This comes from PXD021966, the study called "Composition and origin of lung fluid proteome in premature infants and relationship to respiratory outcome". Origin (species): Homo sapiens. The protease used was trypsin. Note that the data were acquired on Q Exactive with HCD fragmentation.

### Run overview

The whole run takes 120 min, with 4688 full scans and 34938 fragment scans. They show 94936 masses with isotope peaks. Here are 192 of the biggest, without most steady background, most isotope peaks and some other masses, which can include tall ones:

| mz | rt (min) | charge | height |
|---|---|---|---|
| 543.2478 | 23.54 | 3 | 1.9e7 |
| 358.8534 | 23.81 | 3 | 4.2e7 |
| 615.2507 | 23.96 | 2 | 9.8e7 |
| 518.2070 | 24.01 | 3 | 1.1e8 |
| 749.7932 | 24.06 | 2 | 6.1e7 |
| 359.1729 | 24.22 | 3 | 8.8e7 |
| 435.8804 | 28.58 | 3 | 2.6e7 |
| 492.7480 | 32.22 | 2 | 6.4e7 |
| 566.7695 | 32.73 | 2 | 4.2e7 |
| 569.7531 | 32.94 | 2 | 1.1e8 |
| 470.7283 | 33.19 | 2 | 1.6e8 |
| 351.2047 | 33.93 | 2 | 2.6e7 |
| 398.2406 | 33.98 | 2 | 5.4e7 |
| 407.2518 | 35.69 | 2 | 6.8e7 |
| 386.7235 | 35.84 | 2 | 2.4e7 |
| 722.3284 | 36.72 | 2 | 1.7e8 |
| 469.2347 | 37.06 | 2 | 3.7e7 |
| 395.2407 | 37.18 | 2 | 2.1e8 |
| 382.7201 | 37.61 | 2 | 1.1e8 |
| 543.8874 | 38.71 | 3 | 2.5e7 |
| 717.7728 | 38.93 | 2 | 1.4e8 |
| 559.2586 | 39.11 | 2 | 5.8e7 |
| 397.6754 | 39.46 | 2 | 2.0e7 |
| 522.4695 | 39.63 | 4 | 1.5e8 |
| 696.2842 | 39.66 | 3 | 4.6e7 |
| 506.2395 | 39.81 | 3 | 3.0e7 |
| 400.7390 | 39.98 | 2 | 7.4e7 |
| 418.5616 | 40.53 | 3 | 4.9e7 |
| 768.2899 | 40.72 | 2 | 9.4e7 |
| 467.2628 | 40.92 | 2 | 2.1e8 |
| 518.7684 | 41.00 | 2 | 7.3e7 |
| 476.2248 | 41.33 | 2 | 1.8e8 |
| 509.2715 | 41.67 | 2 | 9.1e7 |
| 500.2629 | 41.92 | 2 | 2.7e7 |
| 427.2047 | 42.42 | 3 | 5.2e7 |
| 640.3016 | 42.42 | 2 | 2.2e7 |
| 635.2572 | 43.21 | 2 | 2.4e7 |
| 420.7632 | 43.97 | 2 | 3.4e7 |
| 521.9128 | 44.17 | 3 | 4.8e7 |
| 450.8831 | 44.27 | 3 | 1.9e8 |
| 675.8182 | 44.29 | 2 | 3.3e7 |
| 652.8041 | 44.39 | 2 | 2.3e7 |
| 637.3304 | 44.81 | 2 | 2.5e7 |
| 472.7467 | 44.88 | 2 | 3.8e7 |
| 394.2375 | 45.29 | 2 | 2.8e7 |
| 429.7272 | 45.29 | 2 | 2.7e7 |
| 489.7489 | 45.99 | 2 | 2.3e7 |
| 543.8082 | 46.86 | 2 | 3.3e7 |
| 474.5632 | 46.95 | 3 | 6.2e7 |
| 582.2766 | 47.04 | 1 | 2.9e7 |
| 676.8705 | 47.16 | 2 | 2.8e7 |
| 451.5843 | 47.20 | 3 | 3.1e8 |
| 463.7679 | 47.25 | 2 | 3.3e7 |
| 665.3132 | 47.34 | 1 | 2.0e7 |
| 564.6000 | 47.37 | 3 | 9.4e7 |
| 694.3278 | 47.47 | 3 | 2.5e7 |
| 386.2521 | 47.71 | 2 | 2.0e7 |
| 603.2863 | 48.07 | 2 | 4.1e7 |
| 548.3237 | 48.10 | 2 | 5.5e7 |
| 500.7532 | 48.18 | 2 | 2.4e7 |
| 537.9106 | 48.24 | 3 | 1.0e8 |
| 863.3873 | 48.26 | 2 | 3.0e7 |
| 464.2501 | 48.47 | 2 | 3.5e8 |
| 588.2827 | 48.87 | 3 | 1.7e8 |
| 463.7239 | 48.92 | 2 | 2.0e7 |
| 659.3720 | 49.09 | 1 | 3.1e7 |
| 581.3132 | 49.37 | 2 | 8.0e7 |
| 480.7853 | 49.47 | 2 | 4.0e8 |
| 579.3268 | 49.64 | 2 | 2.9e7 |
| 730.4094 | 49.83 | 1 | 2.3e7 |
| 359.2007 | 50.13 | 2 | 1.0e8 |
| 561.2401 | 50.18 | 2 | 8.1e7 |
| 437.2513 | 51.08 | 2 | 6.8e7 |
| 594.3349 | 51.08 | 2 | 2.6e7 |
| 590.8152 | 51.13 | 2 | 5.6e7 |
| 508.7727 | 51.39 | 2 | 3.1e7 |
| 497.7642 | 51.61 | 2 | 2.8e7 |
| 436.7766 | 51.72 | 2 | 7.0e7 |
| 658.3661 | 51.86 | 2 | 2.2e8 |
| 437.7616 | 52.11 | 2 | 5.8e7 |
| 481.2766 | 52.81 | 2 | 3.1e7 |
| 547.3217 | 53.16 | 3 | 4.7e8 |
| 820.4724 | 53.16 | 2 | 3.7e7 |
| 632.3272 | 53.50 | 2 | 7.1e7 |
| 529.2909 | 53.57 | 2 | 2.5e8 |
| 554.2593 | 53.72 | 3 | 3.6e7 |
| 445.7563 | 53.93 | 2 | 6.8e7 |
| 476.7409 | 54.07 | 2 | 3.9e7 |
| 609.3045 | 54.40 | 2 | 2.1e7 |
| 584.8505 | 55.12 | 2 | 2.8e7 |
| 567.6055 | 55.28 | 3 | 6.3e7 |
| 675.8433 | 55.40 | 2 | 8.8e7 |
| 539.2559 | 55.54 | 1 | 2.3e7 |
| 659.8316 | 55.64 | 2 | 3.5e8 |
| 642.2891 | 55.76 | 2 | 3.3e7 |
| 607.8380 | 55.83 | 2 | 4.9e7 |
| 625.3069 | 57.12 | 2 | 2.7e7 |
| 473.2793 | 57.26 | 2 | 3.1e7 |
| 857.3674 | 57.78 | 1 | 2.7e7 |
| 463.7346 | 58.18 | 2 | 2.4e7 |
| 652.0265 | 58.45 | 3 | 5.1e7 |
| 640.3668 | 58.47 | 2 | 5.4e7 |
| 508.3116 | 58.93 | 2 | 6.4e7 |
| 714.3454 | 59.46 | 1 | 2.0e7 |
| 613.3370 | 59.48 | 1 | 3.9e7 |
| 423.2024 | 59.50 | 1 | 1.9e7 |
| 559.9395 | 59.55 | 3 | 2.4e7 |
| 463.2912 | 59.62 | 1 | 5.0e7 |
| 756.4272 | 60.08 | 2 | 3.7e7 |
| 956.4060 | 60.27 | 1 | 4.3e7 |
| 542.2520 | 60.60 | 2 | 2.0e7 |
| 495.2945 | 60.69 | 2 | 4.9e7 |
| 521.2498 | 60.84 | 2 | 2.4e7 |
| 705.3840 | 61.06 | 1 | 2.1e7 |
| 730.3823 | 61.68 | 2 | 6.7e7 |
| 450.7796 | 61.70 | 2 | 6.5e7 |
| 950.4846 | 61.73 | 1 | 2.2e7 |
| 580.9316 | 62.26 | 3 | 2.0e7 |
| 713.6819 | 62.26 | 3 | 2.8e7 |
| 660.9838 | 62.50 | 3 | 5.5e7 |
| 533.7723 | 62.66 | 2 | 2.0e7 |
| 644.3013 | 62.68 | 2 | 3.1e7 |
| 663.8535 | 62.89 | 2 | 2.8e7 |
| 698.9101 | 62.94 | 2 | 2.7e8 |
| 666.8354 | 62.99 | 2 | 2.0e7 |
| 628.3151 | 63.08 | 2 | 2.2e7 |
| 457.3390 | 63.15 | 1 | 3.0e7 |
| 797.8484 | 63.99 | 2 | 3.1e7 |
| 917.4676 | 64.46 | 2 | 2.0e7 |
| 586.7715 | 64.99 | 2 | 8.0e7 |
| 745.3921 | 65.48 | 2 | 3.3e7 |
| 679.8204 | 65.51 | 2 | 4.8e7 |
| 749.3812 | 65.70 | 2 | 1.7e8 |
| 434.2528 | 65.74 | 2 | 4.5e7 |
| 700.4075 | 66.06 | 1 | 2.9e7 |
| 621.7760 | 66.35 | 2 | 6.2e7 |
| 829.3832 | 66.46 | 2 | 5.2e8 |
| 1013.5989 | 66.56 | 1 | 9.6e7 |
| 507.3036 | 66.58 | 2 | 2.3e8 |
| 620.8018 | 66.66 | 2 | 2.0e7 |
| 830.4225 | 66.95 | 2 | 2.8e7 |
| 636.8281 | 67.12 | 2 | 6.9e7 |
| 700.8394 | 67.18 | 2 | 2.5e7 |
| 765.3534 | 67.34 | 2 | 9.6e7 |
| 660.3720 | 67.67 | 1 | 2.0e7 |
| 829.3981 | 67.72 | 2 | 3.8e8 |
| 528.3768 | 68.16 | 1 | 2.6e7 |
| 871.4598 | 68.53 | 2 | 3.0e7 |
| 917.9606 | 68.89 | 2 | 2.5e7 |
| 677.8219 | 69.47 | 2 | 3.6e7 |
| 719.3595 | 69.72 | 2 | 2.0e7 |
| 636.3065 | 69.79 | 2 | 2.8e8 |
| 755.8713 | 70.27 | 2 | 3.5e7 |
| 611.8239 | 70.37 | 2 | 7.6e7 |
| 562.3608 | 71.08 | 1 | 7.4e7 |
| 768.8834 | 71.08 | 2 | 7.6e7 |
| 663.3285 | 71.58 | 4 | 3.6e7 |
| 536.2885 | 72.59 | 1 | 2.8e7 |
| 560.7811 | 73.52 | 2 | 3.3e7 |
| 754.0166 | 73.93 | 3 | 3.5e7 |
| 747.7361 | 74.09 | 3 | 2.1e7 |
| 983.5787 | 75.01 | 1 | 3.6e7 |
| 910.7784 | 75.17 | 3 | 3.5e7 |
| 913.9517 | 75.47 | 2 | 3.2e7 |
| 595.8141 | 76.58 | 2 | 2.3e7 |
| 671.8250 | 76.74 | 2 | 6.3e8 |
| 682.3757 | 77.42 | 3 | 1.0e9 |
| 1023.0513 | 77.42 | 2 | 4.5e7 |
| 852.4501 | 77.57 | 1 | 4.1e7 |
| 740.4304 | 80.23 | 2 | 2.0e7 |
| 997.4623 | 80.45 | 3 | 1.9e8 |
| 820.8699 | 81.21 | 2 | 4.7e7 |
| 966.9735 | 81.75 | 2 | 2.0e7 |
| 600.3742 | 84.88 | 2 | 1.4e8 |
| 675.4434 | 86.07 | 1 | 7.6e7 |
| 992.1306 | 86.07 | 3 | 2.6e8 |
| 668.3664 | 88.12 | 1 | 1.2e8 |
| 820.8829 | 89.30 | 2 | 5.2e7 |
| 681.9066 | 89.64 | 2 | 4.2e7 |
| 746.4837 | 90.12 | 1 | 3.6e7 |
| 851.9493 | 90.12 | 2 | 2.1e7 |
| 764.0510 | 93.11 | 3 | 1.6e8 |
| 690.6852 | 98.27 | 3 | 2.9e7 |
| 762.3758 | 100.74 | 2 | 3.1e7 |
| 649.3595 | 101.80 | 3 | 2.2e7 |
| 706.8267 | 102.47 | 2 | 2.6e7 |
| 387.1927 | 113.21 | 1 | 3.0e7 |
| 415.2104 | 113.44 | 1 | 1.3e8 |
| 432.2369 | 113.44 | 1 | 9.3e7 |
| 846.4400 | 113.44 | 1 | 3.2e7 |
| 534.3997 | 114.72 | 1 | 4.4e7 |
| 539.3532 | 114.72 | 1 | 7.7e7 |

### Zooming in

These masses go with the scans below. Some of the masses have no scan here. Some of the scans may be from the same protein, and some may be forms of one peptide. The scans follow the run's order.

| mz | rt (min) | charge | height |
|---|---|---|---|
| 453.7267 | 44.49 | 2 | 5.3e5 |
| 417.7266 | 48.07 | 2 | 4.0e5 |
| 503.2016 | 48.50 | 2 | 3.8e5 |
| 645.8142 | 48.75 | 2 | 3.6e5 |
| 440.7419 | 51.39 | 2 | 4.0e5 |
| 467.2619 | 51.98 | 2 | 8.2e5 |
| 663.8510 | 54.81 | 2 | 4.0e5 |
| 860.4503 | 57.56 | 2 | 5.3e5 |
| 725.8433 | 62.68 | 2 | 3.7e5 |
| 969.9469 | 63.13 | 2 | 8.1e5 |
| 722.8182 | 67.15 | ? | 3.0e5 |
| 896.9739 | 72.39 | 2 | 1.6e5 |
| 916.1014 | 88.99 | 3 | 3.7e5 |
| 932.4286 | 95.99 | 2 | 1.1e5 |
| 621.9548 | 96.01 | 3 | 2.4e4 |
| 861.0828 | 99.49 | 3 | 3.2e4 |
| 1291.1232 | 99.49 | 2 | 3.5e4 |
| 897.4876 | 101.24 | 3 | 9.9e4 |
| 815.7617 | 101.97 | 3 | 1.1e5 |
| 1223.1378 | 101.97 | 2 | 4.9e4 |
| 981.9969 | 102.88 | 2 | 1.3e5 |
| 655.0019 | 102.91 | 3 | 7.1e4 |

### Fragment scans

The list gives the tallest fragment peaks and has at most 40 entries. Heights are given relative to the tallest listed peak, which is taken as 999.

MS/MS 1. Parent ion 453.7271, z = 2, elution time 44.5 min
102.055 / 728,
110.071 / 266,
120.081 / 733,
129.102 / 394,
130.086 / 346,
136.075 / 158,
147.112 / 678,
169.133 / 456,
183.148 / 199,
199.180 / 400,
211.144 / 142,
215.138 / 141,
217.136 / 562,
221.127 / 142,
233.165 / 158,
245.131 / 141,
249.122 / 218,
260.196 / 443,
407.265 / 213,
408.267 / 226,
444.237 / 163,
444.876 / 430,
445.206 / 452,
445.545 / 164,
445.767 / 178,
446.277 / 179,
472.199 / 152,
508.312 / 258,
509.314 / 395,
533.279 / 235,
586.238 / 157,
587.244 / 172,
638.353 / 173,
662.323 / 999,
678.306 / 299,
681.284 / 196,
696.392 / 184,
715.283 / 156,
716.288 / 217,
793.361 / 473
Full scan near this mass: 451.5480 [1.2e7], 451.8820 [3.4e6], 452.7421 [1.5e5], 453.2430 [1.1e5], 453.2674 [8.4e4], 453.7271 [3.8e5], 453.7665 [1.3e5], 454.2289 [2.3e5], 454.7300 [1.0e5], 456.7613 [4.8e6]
Ion assignments: 533.279 = y(4), 662.323 = y(5), 793.361 = y(6), 245.131 = b(2), 217.136 = a(2), 102.055 = Imm-E, 120.081 = Imm-F
ID: IMEFNPR [very likely, 90%]

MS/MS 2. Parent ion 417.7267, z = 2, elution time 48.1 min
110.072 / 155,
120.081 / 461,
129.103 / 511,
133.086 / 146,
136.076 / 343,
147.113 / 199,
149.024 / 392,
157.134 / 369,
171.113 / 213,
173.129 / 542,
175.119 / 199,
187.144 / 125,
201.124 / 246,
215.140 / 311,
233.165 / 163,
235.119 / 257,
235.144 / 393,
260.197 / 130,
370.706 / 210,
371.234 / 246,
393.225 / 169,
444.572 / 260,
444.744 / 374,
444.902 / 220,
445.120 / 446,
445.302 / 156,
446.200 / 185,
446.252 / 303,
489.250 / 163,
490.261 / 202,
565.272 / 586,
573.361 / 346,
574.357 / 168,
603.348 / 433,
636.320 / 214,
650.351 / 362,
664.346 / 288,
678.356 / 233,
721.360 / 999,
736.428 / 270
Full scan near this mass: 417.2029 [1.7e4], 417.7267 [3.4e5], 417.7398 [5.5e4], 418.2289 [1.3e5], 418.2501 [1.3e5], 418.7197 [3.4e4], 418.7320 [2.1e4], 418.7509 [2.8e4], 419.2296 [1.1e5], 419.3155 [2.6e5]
Ion assignments: 175.119 = y(1), 393.225 = y(3), 565.272 = y(5), 664.346 = y(6), 721.360 = y(7), 171.113 = b(2), 120.081 = Imm-F
ID: IGVGDAFR [near certain, 99%]

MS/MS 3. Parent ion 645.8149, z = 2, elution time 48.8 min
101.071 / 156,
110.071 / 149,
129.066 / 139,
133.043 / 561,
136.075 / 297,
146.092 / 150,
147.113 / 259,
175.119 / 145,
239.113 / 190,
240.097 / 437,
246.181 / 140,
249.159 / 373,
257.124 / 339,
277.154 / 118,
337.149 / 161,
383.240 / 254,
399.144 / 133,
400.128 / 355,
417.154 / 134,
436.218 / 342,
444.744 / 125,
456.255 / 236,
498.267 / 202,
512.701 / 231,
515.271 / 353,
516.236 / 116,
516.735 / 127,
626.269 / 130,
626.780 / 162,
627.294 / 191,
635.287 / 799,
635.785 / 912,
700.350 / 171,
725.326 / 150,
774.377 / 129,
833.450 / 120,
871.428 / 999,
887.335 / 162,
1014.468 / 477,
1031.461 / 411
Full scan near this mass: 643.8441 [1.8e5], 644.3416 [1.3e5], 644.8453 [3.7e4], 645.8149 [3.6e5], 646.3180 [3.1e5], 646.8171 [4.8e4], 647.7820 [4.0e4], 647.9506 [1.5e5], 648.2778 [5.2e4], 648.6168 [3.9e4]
Ion assignments: 175.119 = y(1), 515.271 = y(4), 700.350 = y(6), 1014.468 = y(9), 277.154 = b(2), 249.159 = a(2), 101.071 = Imm-Q, 136.075 = Imm-Y
ID: LYGEQGQPWGR [likely, 75%]

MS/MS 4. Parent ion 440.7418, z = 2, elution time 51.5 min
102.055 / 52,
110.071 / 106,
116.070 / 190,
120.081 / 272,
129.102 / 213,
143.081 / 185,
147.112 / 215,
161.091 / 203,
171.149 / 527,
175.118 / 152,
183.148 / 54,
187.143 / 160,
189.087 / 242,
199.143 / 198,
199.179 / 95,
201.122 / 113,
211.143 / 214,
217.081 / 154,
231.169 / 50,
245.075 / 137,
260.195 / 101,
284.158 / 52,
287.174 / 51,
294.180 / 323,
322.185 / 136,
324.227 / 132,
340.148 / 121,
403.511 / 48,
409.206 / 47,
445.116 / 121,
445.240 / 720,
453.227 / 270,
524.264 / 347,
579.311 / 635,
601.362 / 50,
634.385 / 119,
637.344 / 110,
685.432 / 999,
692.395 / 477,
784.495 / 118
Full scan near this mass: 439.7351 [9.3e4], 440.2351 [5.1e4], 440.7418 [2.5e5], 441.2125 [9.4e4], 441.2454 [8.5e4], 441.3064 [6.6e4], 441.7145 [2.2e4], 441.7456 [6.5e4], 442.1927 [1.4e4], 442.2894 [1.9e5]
Ion assignments: 147.112 = y(1), 294.180 = y(2), 409.206 = y(3), 579.311 = y(5), 692.395 = y(6), 189.087 = b(2), 129.102 = y(1)-H2O, 284.158 = b(3)-H2O, 161.091 = a(2), 120.081 = Imm-F
ID: STIGIDFK [near certain, 99%]

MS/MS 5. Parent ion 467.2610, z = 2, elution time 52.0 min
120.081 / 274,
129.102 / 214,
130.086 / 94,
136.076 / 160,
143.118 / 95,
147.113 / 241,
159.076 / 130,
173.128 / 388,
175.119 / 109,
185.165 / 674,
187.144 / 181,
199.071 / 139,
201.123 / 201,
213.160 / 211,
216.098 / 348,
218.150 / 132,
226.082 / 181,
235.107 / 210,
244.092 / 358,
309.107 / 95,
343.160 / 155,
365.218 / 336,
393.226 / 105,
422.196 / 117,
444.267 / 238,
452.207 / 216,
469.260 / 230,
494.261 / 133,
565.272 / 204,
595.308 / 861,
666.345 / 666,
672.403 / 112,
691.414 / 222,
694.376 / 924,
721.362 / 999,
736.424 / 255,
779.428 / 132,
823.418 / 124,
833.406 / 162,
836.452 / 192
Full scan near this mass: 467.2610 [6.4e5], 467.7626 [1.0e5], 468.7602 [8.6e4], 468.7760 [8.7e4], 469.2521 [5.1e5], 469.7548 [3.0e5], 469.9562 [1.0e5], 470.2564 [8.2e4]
Against scan 2, this peptide measures about 99.07 Da heavier. The peaks in common include that scan's y(1), y(3), y(5) and y(7).
Ion assignments: 175.119 = y(1), 393.226 = y(3), 565.272 = y(5), 721.362 = y(7), 213.160 = b(2), 185.165 = a(2), 244.092 = internal GDA, 343.160 = internal VGDA, 120.081 = Imm-F
ID: VIGVGDAFR [very likely, 95%]

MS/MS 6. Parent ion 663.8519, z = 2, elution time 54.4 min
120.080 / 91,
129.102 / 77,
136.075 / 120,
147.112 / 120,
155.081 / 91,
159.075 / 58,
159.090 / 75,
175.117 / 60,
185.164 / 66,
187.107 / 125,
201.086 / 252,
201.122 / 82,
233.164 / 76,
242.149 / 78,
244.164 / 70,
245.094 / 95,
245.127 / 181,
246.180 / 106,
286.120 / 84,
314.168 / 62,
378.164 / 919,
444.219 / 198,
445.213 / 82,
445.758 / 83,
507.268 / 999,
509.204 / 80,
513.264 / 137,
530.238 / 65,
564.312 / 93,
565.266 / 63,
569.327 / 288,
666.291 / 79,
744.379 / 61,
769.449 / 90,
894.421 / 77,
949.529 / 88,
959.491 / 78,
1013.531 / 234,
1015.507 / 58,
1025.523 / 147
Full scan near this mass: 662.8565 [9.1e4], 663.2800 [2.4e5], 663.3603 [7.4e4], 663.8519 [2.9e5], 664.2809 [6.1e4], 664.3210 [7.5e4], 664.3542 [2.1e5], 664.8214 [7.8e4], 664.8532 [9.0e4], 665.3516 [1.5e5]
Ion assignments: none
ID: no peptide assigned

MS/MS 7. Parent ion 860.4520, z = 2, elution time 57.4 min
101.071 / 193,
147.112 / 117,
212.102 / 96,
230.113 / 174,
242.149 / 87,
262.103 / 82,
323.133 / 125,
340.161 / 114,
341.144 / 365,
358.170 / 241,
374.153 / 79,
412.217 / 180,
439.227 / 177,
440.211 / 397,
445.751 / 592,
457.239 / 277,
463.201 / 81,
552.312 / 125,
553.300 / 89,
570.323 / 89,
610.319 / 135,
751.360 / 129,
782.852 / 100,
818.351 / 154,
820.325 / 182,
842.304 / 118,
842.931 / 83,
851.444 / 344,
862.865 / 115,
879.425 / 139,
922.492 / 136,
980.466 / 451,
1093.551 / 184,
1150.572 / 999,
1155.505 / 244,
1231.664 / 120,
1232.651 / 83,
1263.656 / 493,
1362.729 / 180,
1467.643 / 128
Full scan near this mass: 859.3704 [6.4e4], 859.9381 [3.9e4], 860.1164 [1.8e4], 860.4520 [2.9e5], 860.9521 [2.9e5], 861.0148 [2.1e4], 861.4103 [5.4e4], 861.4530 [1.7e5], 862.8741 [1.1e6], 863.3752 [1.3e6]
Ion assignments: 147.112 = y(1), 751.360 = y(6), 879.425 = y(7), 440.211 = y(7)++, 980.466 = y(8), 1093.551 = y(9), 1150.572 = y(10), 1263.656 = y(11), 1362.729 = y(12), 230.113 = b(2), 358.170 = b(3), 457.239 = b(4), 570.323 = b(5), 212.102 = b(2)-H2O, 340.161 = b(3)-H2O, 341.144 = b(3)-NH3, 439.227 = b(4)-H2O, 552.312 = b(5)-H2O, 553.300 = b(5)-NH3, 610.319 = b(6)-NH3, 101.071 = a(1), 851.444 = parent-H2O++
ID: QTQVLGLTQTC[Carbamidomethyl]ETLK [near certain, 99%]

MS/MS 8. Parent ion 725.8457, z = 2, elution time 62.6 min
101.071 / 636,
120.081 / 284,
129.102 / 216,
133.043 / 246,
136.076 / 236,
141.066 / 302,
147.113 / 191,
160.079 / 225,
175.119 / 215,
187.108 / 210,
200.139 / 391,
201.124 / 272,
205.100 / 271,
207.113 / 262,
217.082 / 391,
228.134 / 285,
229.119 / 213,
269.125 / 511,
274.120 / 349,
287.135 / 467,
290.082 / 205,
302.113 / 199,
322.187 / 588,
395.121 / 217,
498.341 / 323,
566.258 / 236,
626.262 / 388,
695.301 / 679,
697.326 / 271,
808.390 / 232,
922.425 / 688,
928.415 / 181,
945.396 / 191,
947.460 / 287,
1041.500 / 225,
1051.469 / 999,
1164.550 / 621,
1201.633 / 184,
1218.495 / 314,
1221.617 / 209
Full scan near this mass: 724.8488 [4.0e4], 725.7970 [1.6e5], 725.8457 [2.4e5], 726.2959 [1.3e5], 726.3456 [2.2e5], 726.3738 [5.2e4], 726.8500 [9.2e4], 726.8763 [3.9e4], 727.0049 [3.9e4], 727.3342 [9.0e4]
Ion assignments: 175.119 = y(1), 322.187 = y(2), 566.258 = y(4), 695.301 = y(5), 808.390 = y(6), 922.425 = y(7), 1051.469 = y(8), 1164.550 = y(9), 697.326 = y(11)++, 287.135 = b(3), 141.066 = b(2)-H2O, 269.125 = b(3)-H2O, 200.139 = internal NI-CO, 228.134 = internal NI, 101.071 = Imm-Q, 120.081 = Imm-F
ID: GTQIENIEEDFR [near certain, 99%]

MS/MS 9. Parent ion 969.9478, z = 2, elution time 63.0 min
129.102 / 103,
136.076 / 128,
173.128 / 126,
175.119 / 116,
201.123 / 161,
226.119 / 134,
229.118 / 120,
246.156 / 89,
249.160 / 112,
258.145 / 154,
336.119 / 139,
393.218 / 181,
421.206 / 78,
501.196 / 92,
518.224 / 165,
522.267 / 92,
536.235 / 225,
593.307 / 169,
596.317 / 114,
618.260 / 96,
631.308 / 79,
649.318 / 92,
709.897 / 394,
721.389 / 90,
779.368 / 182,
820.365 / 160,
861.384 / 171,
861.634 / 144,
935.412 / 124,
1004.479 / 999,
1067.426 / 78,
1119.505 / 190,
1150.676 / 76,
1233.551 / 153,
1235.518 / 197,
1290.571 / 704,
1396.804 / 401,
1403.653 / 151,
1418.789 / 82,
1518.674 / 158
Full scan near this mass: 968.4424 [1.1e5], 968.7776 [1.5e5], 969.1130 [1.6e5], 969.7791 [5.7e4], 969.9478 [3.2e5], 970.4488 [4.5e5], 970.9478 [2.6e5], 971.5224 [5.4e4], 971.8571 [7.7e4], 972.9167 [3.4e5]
Ion assignments: 175.119 = y(1), 246.156 = y(2), 522.267 = y(4), 593.307 = y(5), 779.368 = y(7), 1004.479 = y(9), 1119.505 = y(10), 1233.551 = y(11), 1290.571 = y(12), 1403.653 = y(13), 1518.674 = y(14), 201.123 = b(2), 258.145 = b(3), 421.206 = b(4), 536.235 = b(5), 649.318 = b(6), 935.412 = b(9), 518.224 = b(5)-H2O, 631.308 = b(6)-H2O, 173.128 = a(2), 226.119 = internal PQ, 229.118 = internal DI, 336.119 = internal GYD, 136.076 = Imm-Y
ID: SLGYDIGNDPQGEAEFAR [near certain, 99%]

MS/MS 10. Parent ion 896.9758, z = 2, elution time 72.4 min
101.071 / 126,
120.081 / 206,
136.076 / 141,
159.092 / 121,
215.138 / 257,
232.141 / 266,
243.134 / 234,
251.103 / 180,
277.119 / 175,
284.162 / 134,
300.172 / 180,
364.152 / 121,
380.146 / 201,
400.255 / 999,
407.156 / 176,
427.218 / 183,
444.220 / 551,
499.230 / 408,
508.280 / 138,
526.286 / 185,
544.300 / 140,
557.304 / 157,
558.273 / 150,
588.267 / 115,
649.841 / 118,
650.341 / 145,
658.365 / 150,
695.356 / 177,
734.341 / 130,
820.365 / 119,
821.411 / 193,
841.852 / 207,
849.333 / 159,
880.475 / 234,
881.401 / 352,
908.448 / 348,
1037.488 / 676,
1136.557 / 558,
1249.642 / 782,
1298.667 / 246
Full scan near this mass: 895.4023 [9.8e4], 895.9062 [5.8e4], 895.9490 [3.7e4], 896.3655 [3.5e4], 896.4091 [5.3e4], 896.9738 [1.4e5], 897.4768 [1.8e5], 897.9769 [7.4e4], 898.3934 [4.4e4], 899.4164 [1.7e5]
Ion assignments: 232.141 = y(2), 444.220 = y(4), 557.304 = y(5), 821.411 = y(7), 908.448 = y(8), 1037.488 = y(9), 1136.557 = y(10), 1249.642 = y(11), 243.134 = b(2), 544.300 = b(5), 427.218 = b(4)-H2O, 526.286 = b(5)-H2O, 215.138 = a(2), 251.103 = internal SY, 380.146 = internal ESY, 136.076 = Imm-Y
ID: LETTVLVESYTLPDGR [near certain, 99%]

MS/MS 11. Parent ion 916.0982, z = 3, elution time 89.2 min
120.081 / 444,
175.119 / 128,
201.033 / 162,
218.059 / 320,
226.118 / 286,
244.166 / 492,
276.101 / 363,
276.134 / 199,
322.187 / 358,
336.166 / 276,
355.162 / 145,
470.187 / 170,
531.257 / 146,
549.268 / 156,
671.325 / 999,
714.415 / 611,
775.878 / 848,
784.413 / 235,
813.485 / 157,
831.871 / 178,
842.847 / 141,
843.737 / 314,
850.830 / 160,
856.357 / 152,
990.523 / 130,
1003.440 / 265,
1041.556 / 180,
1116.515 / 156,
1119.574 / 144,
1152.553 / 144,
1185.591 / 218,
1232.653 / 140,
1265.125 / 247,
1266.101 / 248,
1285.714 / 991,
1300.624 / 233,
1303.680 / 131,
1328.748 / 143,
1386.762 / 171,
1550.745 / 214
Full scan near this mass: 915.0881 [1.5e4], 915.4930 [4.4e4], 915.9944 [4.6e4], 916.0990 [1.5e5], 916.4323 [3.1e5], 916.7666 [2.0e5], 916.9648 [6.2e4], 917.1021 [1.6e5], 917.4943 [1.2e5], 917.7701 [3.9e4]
Ion assignments: 175.119 = y(1), 322.187 = y(2), 671.325 = y(5), 336.166 = y(5)++, 784.413 = y(6), 1041.556 = y(9), 1185.591 = y(11), 1300.624 = y(12), 1152.553 = y(21)++, 1265.125 = y(23)++, 218.059 = b(2), 355.162 = internal PQE, 470.187 = internal PQED, 120.081 = Imm-F
ID: GC[Carbamidomethyl]PQEDSDIAFLIDGSGSIIPHDFR [very likely, 90%]

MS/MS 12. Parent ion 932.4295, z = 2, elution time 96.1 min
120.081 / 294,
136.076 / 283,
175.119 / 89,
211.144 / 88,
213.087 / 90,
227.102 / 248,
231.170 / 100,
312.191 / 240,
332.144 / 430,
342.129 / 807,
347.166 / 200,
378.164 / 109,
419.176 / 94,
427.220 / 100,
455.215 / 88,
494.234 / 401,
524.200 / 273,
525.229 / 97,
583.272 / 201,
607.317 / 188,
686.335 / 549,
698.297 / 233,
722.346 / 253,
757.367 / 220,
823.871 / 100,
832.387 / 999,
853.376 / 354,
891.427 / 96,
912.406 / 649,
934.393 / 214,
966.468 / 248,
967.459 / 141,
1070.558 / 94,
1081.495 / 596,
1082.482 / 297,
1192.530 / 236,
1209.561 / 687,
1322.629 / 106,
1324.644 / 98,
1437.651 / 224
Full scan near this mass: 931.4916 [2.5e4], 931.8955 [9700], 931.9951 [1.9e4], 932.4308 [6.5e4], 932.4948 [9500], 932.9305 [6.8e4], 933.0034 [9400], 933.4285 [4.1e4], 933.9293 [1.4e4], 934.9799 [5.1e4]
Ion assignments: 175.119 = y(1), 347.166 = y(3), 494.234 = y(4), 607.317 = y(5), 722.346 = y(6), 853.376 = y(7), 966.468 = y(8), 1081.495 = y(9), 1209.561 = y(10), 1322.629 = y(11), 1437.651 = y(12), 832.387 = y(14)++, 1192.530 = y(10)-NH3, 823.871 = y(14)-NH3++, 524.200 = b(5)-H2O, 227.102 = internal PE, 342.129 = internal PED, 455.215 = internal PEDI, 583.272 = internal PEDIQ, 698.297 = internal PEDIQD, 120.081 = Imm-F
ID: EAPEDIQDLMDIFGDR [near certain, 99%]

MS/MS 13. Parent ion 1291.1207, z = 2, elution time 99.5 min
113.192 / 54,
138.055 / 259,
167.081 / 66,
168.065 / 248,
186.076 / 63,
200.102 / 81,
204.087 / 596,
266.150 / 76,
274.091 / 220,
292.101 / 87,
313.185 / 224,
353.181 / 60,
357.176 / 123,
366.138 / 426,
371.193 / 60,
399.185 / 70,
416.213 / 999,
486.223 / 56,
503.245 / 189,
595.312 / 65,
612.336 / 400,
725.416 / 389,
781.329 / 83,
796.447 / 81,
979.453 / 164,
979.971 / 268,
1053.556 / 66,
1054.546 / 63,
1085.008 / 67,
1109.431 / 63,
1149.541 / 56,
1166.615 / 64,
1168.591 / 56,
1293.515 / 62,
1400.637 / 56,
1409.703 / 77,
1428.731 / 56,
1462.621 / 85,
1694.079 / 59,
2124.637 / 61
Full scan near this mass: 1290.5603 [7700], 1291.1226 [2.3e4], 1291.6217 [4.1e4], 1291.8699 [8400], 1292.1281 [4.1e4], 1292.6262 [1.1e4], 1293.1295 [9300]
Ion assignments: 416.213 = y(4), 503.245 = y(5), 781.329 = y(7), 357.176 = b(3), 612.336 = b(6), 725.416 = b(7), 796.447 = b(8), 1053.556 = b(10), 1409.703 = b(13), 399.185 = y(4)-NH3, 486.223 = y(5)-NH3, 595.312 = b(6)-NH3, 200.102 = internal AQ, 313.185 = internal QIA, 353.181 = internal EQI-H2O, 371.193 = internal EQI
ID: VEQIAAIAQELNELDYYDSPSVN [very likely, 90%]

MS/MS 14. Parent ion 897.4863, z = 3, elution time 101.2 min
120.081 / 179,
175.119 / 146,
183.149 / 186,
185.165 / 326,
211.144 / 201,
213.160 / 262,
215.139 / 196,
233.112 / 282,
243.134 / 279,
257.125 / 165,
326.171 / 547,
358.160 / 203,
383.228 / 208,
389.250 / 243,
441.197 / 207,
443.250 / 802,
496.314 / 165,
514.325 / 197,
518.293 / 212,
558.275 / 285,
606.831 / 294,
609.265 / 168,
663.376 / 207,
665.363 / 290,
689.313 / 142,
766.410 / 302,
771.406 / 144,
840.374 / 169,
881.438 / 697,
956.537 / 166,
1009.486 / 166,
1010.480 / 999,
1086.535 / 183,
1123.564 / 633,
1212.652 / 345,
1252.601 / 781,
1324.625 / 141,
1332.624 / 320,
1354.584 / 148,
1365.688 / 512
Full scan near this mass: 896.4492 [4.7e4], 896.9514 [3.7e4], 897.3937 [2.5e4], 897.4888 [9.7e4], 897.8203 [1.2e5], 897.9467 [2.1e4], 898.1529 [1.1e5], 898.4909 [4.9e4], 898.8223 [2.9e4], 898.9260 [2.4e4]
Ion assignments: 175.119 = y(1), 389.250 = y(3), 518.293 = y(4), 665.363 = y(5), 766.410 = y(6), 881.438 = y(7), 1010.480 = y(8), 1123.564 = y(9), 1252.601 = y(10), 1365.688 = y(11), 213.160 = b(2), 514.325 = b(5), 956.537 = b(9), 1212.652 = b(11), 383.228 = b(4)-H2O, 496.314 = b(5)-H2O, 185.165 = a(2), 215.139 = internal TI, 243.134 = internal IE, 257.125 = internal QQ, 358.160 = internal IED, 120.081 = Imm-F
ID: VISTITNNIQQIIEIEDTFETLR [near certain, 99%]

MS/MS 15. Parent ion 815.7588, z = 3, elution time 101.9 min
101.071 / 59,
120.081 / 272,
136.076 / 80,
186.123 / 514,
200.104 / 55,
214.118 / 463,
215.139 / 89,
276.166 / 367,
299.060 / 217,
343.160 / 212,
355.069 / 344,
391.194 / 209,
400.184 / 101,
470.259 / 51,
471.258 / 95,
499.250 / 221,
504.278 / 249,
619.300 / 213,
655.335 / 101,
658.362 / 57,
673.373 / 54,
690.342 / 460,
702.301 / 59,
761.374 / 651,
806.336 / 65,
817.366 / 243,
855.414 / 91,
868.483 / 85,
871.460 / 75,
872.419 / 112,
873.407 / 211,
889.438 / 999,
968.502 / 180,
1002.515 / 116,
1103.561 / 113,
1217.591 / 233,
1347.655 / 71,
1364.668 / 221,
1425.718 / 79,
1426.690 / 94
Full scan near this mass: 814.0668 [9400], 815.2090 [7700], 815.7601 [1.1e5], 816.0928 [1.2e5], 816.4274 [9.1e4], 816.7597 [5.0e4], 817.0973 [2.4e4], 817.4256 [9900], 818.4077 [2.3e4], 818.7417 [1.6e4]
Ion assignments: 276.166 = y(2), 391.194 = y(3), 504.278 = y(4), 619.300 = y(5), 690.342 = y(6), 761.374 = y(7), 889.438 = y(8), 1002.515 = y(9), 1103.561 = y(10), 1217.591 = y(11), 1364.668 = y(12), 214.118 = b(2), 343.160 = b(3), 400.184 = b(4), 499.250 = b(5), 655.335 = b(7), 855.414 = b(9), 968.502 = b(10), 872.419 = y(8)-NH3, 1347.655 = y(12)-NH3, 1425.718 = b(14)-H2O, 186.123 = a(2), 200.104 = internal QA, 215.139 = internal TI, 101.071 = Imm-Q, 120.081 = Imm-F
ID: NVEGVGVAELLFNTIQAADIDTR [near certain, 99%]

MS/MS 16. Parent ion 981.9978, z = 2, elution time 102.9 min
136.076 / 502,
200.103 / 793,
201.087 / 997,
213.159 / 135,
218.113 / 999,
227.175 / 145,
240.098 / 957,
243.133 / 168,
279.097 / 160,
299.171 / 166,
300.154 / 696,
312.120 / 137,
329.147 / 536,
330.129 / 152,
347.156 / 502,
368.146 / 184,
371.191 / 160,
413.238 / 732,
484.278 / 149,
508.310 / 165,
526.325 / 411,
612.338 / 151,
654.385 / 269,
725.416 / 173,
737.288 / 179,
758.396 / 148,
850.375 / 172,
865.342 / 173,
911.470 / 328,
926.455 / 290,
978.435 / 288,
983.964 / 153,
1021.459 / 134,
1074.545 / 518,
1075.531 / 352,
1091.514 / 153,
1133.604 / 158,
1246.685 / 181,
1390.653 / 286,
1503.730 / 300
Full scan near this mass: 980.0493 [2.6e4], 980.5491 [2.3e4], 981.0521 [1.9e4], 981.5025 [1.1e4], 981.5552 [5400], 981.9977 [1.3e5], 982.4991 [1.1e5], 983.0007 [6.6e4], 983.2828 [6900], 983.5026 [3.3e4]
Ion assignments: 218.113 = y(2), 347.156 = y(3), 758.396 = y(7), 201.087 = b(2), 300.154 = b(3), 413.238 = b(4), 526.325 = b(5), 654.385 = b(6), 725.416 = b(7), 911.470 = b(9), 1074.545 = b(10), 1390.653 = b(13), 1503.730 = b(14), 200.103 = y(2)-H2O, 329.147 = y(3)-H2O, 330.129 = y(3)-NH3, 508.310 = b(5)-H2O, 213.159 = internal VL, 227.175 = internal LI, 243.133 = internal LE, 299.171 = internal GQL, 371.191 = internal LEQ, 484.278 = internal QLLE, 136.076 = Imm-Y
ID: EAVLIQAGEYMGQLLEQA [near certain, 99%]

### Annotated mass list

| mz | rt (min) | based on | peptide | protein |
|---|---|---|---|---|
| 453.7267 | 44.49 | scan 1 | IMEFNPR | ITGAM |
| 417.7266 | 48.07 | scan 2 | IGVGDAFR | ITGAM |
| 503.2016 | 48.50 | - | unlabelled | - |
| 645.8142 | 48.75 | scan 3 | LYGEQGQPWGR (uncertain) | ITGAM, if the peptide is right |
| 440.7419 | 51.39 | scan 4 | STIGIDFK | RAB10 (or a close relative) |
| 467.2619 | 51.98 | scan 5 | VIGVGDAFR | ITGAM |
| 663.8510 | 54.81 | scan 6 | unlabelled | - |
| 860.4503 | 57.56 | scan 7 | QTQVLGLTQTC[Carbamidomethyl]ETLK | ITGAM |
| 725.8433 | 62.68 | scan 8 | GTQIENIEEDFR | ACTN1 (or a close relative) |
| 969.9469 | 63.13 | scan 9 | SLGYDIGNDPQGEAEFAR | ACTN1 |
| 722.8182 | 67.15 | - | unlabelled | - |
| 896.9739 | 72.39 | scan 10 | LETTVLVESYTLPDGR | ACTR2 |
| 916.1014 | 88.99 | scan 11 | GC[Carbamidomethyl]PQEDSDIAFLIDGSGSIIPHDFR | ITGAM |
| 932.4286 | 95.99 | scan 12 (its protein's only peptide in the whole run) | EAPEDIQDLMDIFGDR | GIMAP4 (rests on one peptide) |
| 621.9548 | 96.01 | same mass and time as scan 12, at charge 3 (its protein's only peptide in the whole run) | EAPEDIQDLMDIFGDR | GIMAP4 (rests on one peptide) |
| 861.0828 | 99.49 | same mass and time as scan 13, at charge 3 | VEQIAAIAQELNELDYYDSPSVN | ACTN1 |
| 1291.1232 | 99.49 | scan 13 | VEQIAAIAQELNELDYYDSPSVN | ACTN1 |
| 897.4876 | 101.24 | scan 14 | VISTITNNIQQIIEIEDTFETLR | TGFBI |
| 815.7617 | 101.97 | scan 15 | NVEGVGVAELLFNTIQAADIDTR | ACTR2 |
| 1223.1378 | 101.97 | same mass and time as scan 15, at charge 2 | NVEGVGVAELLFNTIQAADIDTR | ACTR2 |
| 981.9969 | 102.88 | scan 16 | EAVLIQAGEYMGQLLEQA | F13A1 |
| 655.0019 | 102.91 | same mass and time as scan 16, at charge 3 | EAVLIQAGEYMGQLLEQA | F13A1 |

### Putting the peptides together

- Scans 1, 2, 5, 7 and 11: 5 peptides of Integrin alpha-M (ITGAM, P11215). These scans cover residues 143-167, 284-292, 623-629 and 701-715 of its 1152 residues. Scan 3 may belong here too.
- Scans 8, 9 and 13: 3 peptides of Alpha-actinin-1 (ACTN1, P12814). These scans cover residues 49-60, 451-473 and 777-794 of its 892 residues. 1 of the peptides could also come from a close relative.
- Scans 10 and 15: 2 peptides of Actin-related protein 2 (ACTR2, P61160). These scans cover residues 235-250 and 272-294 of its 394 residues.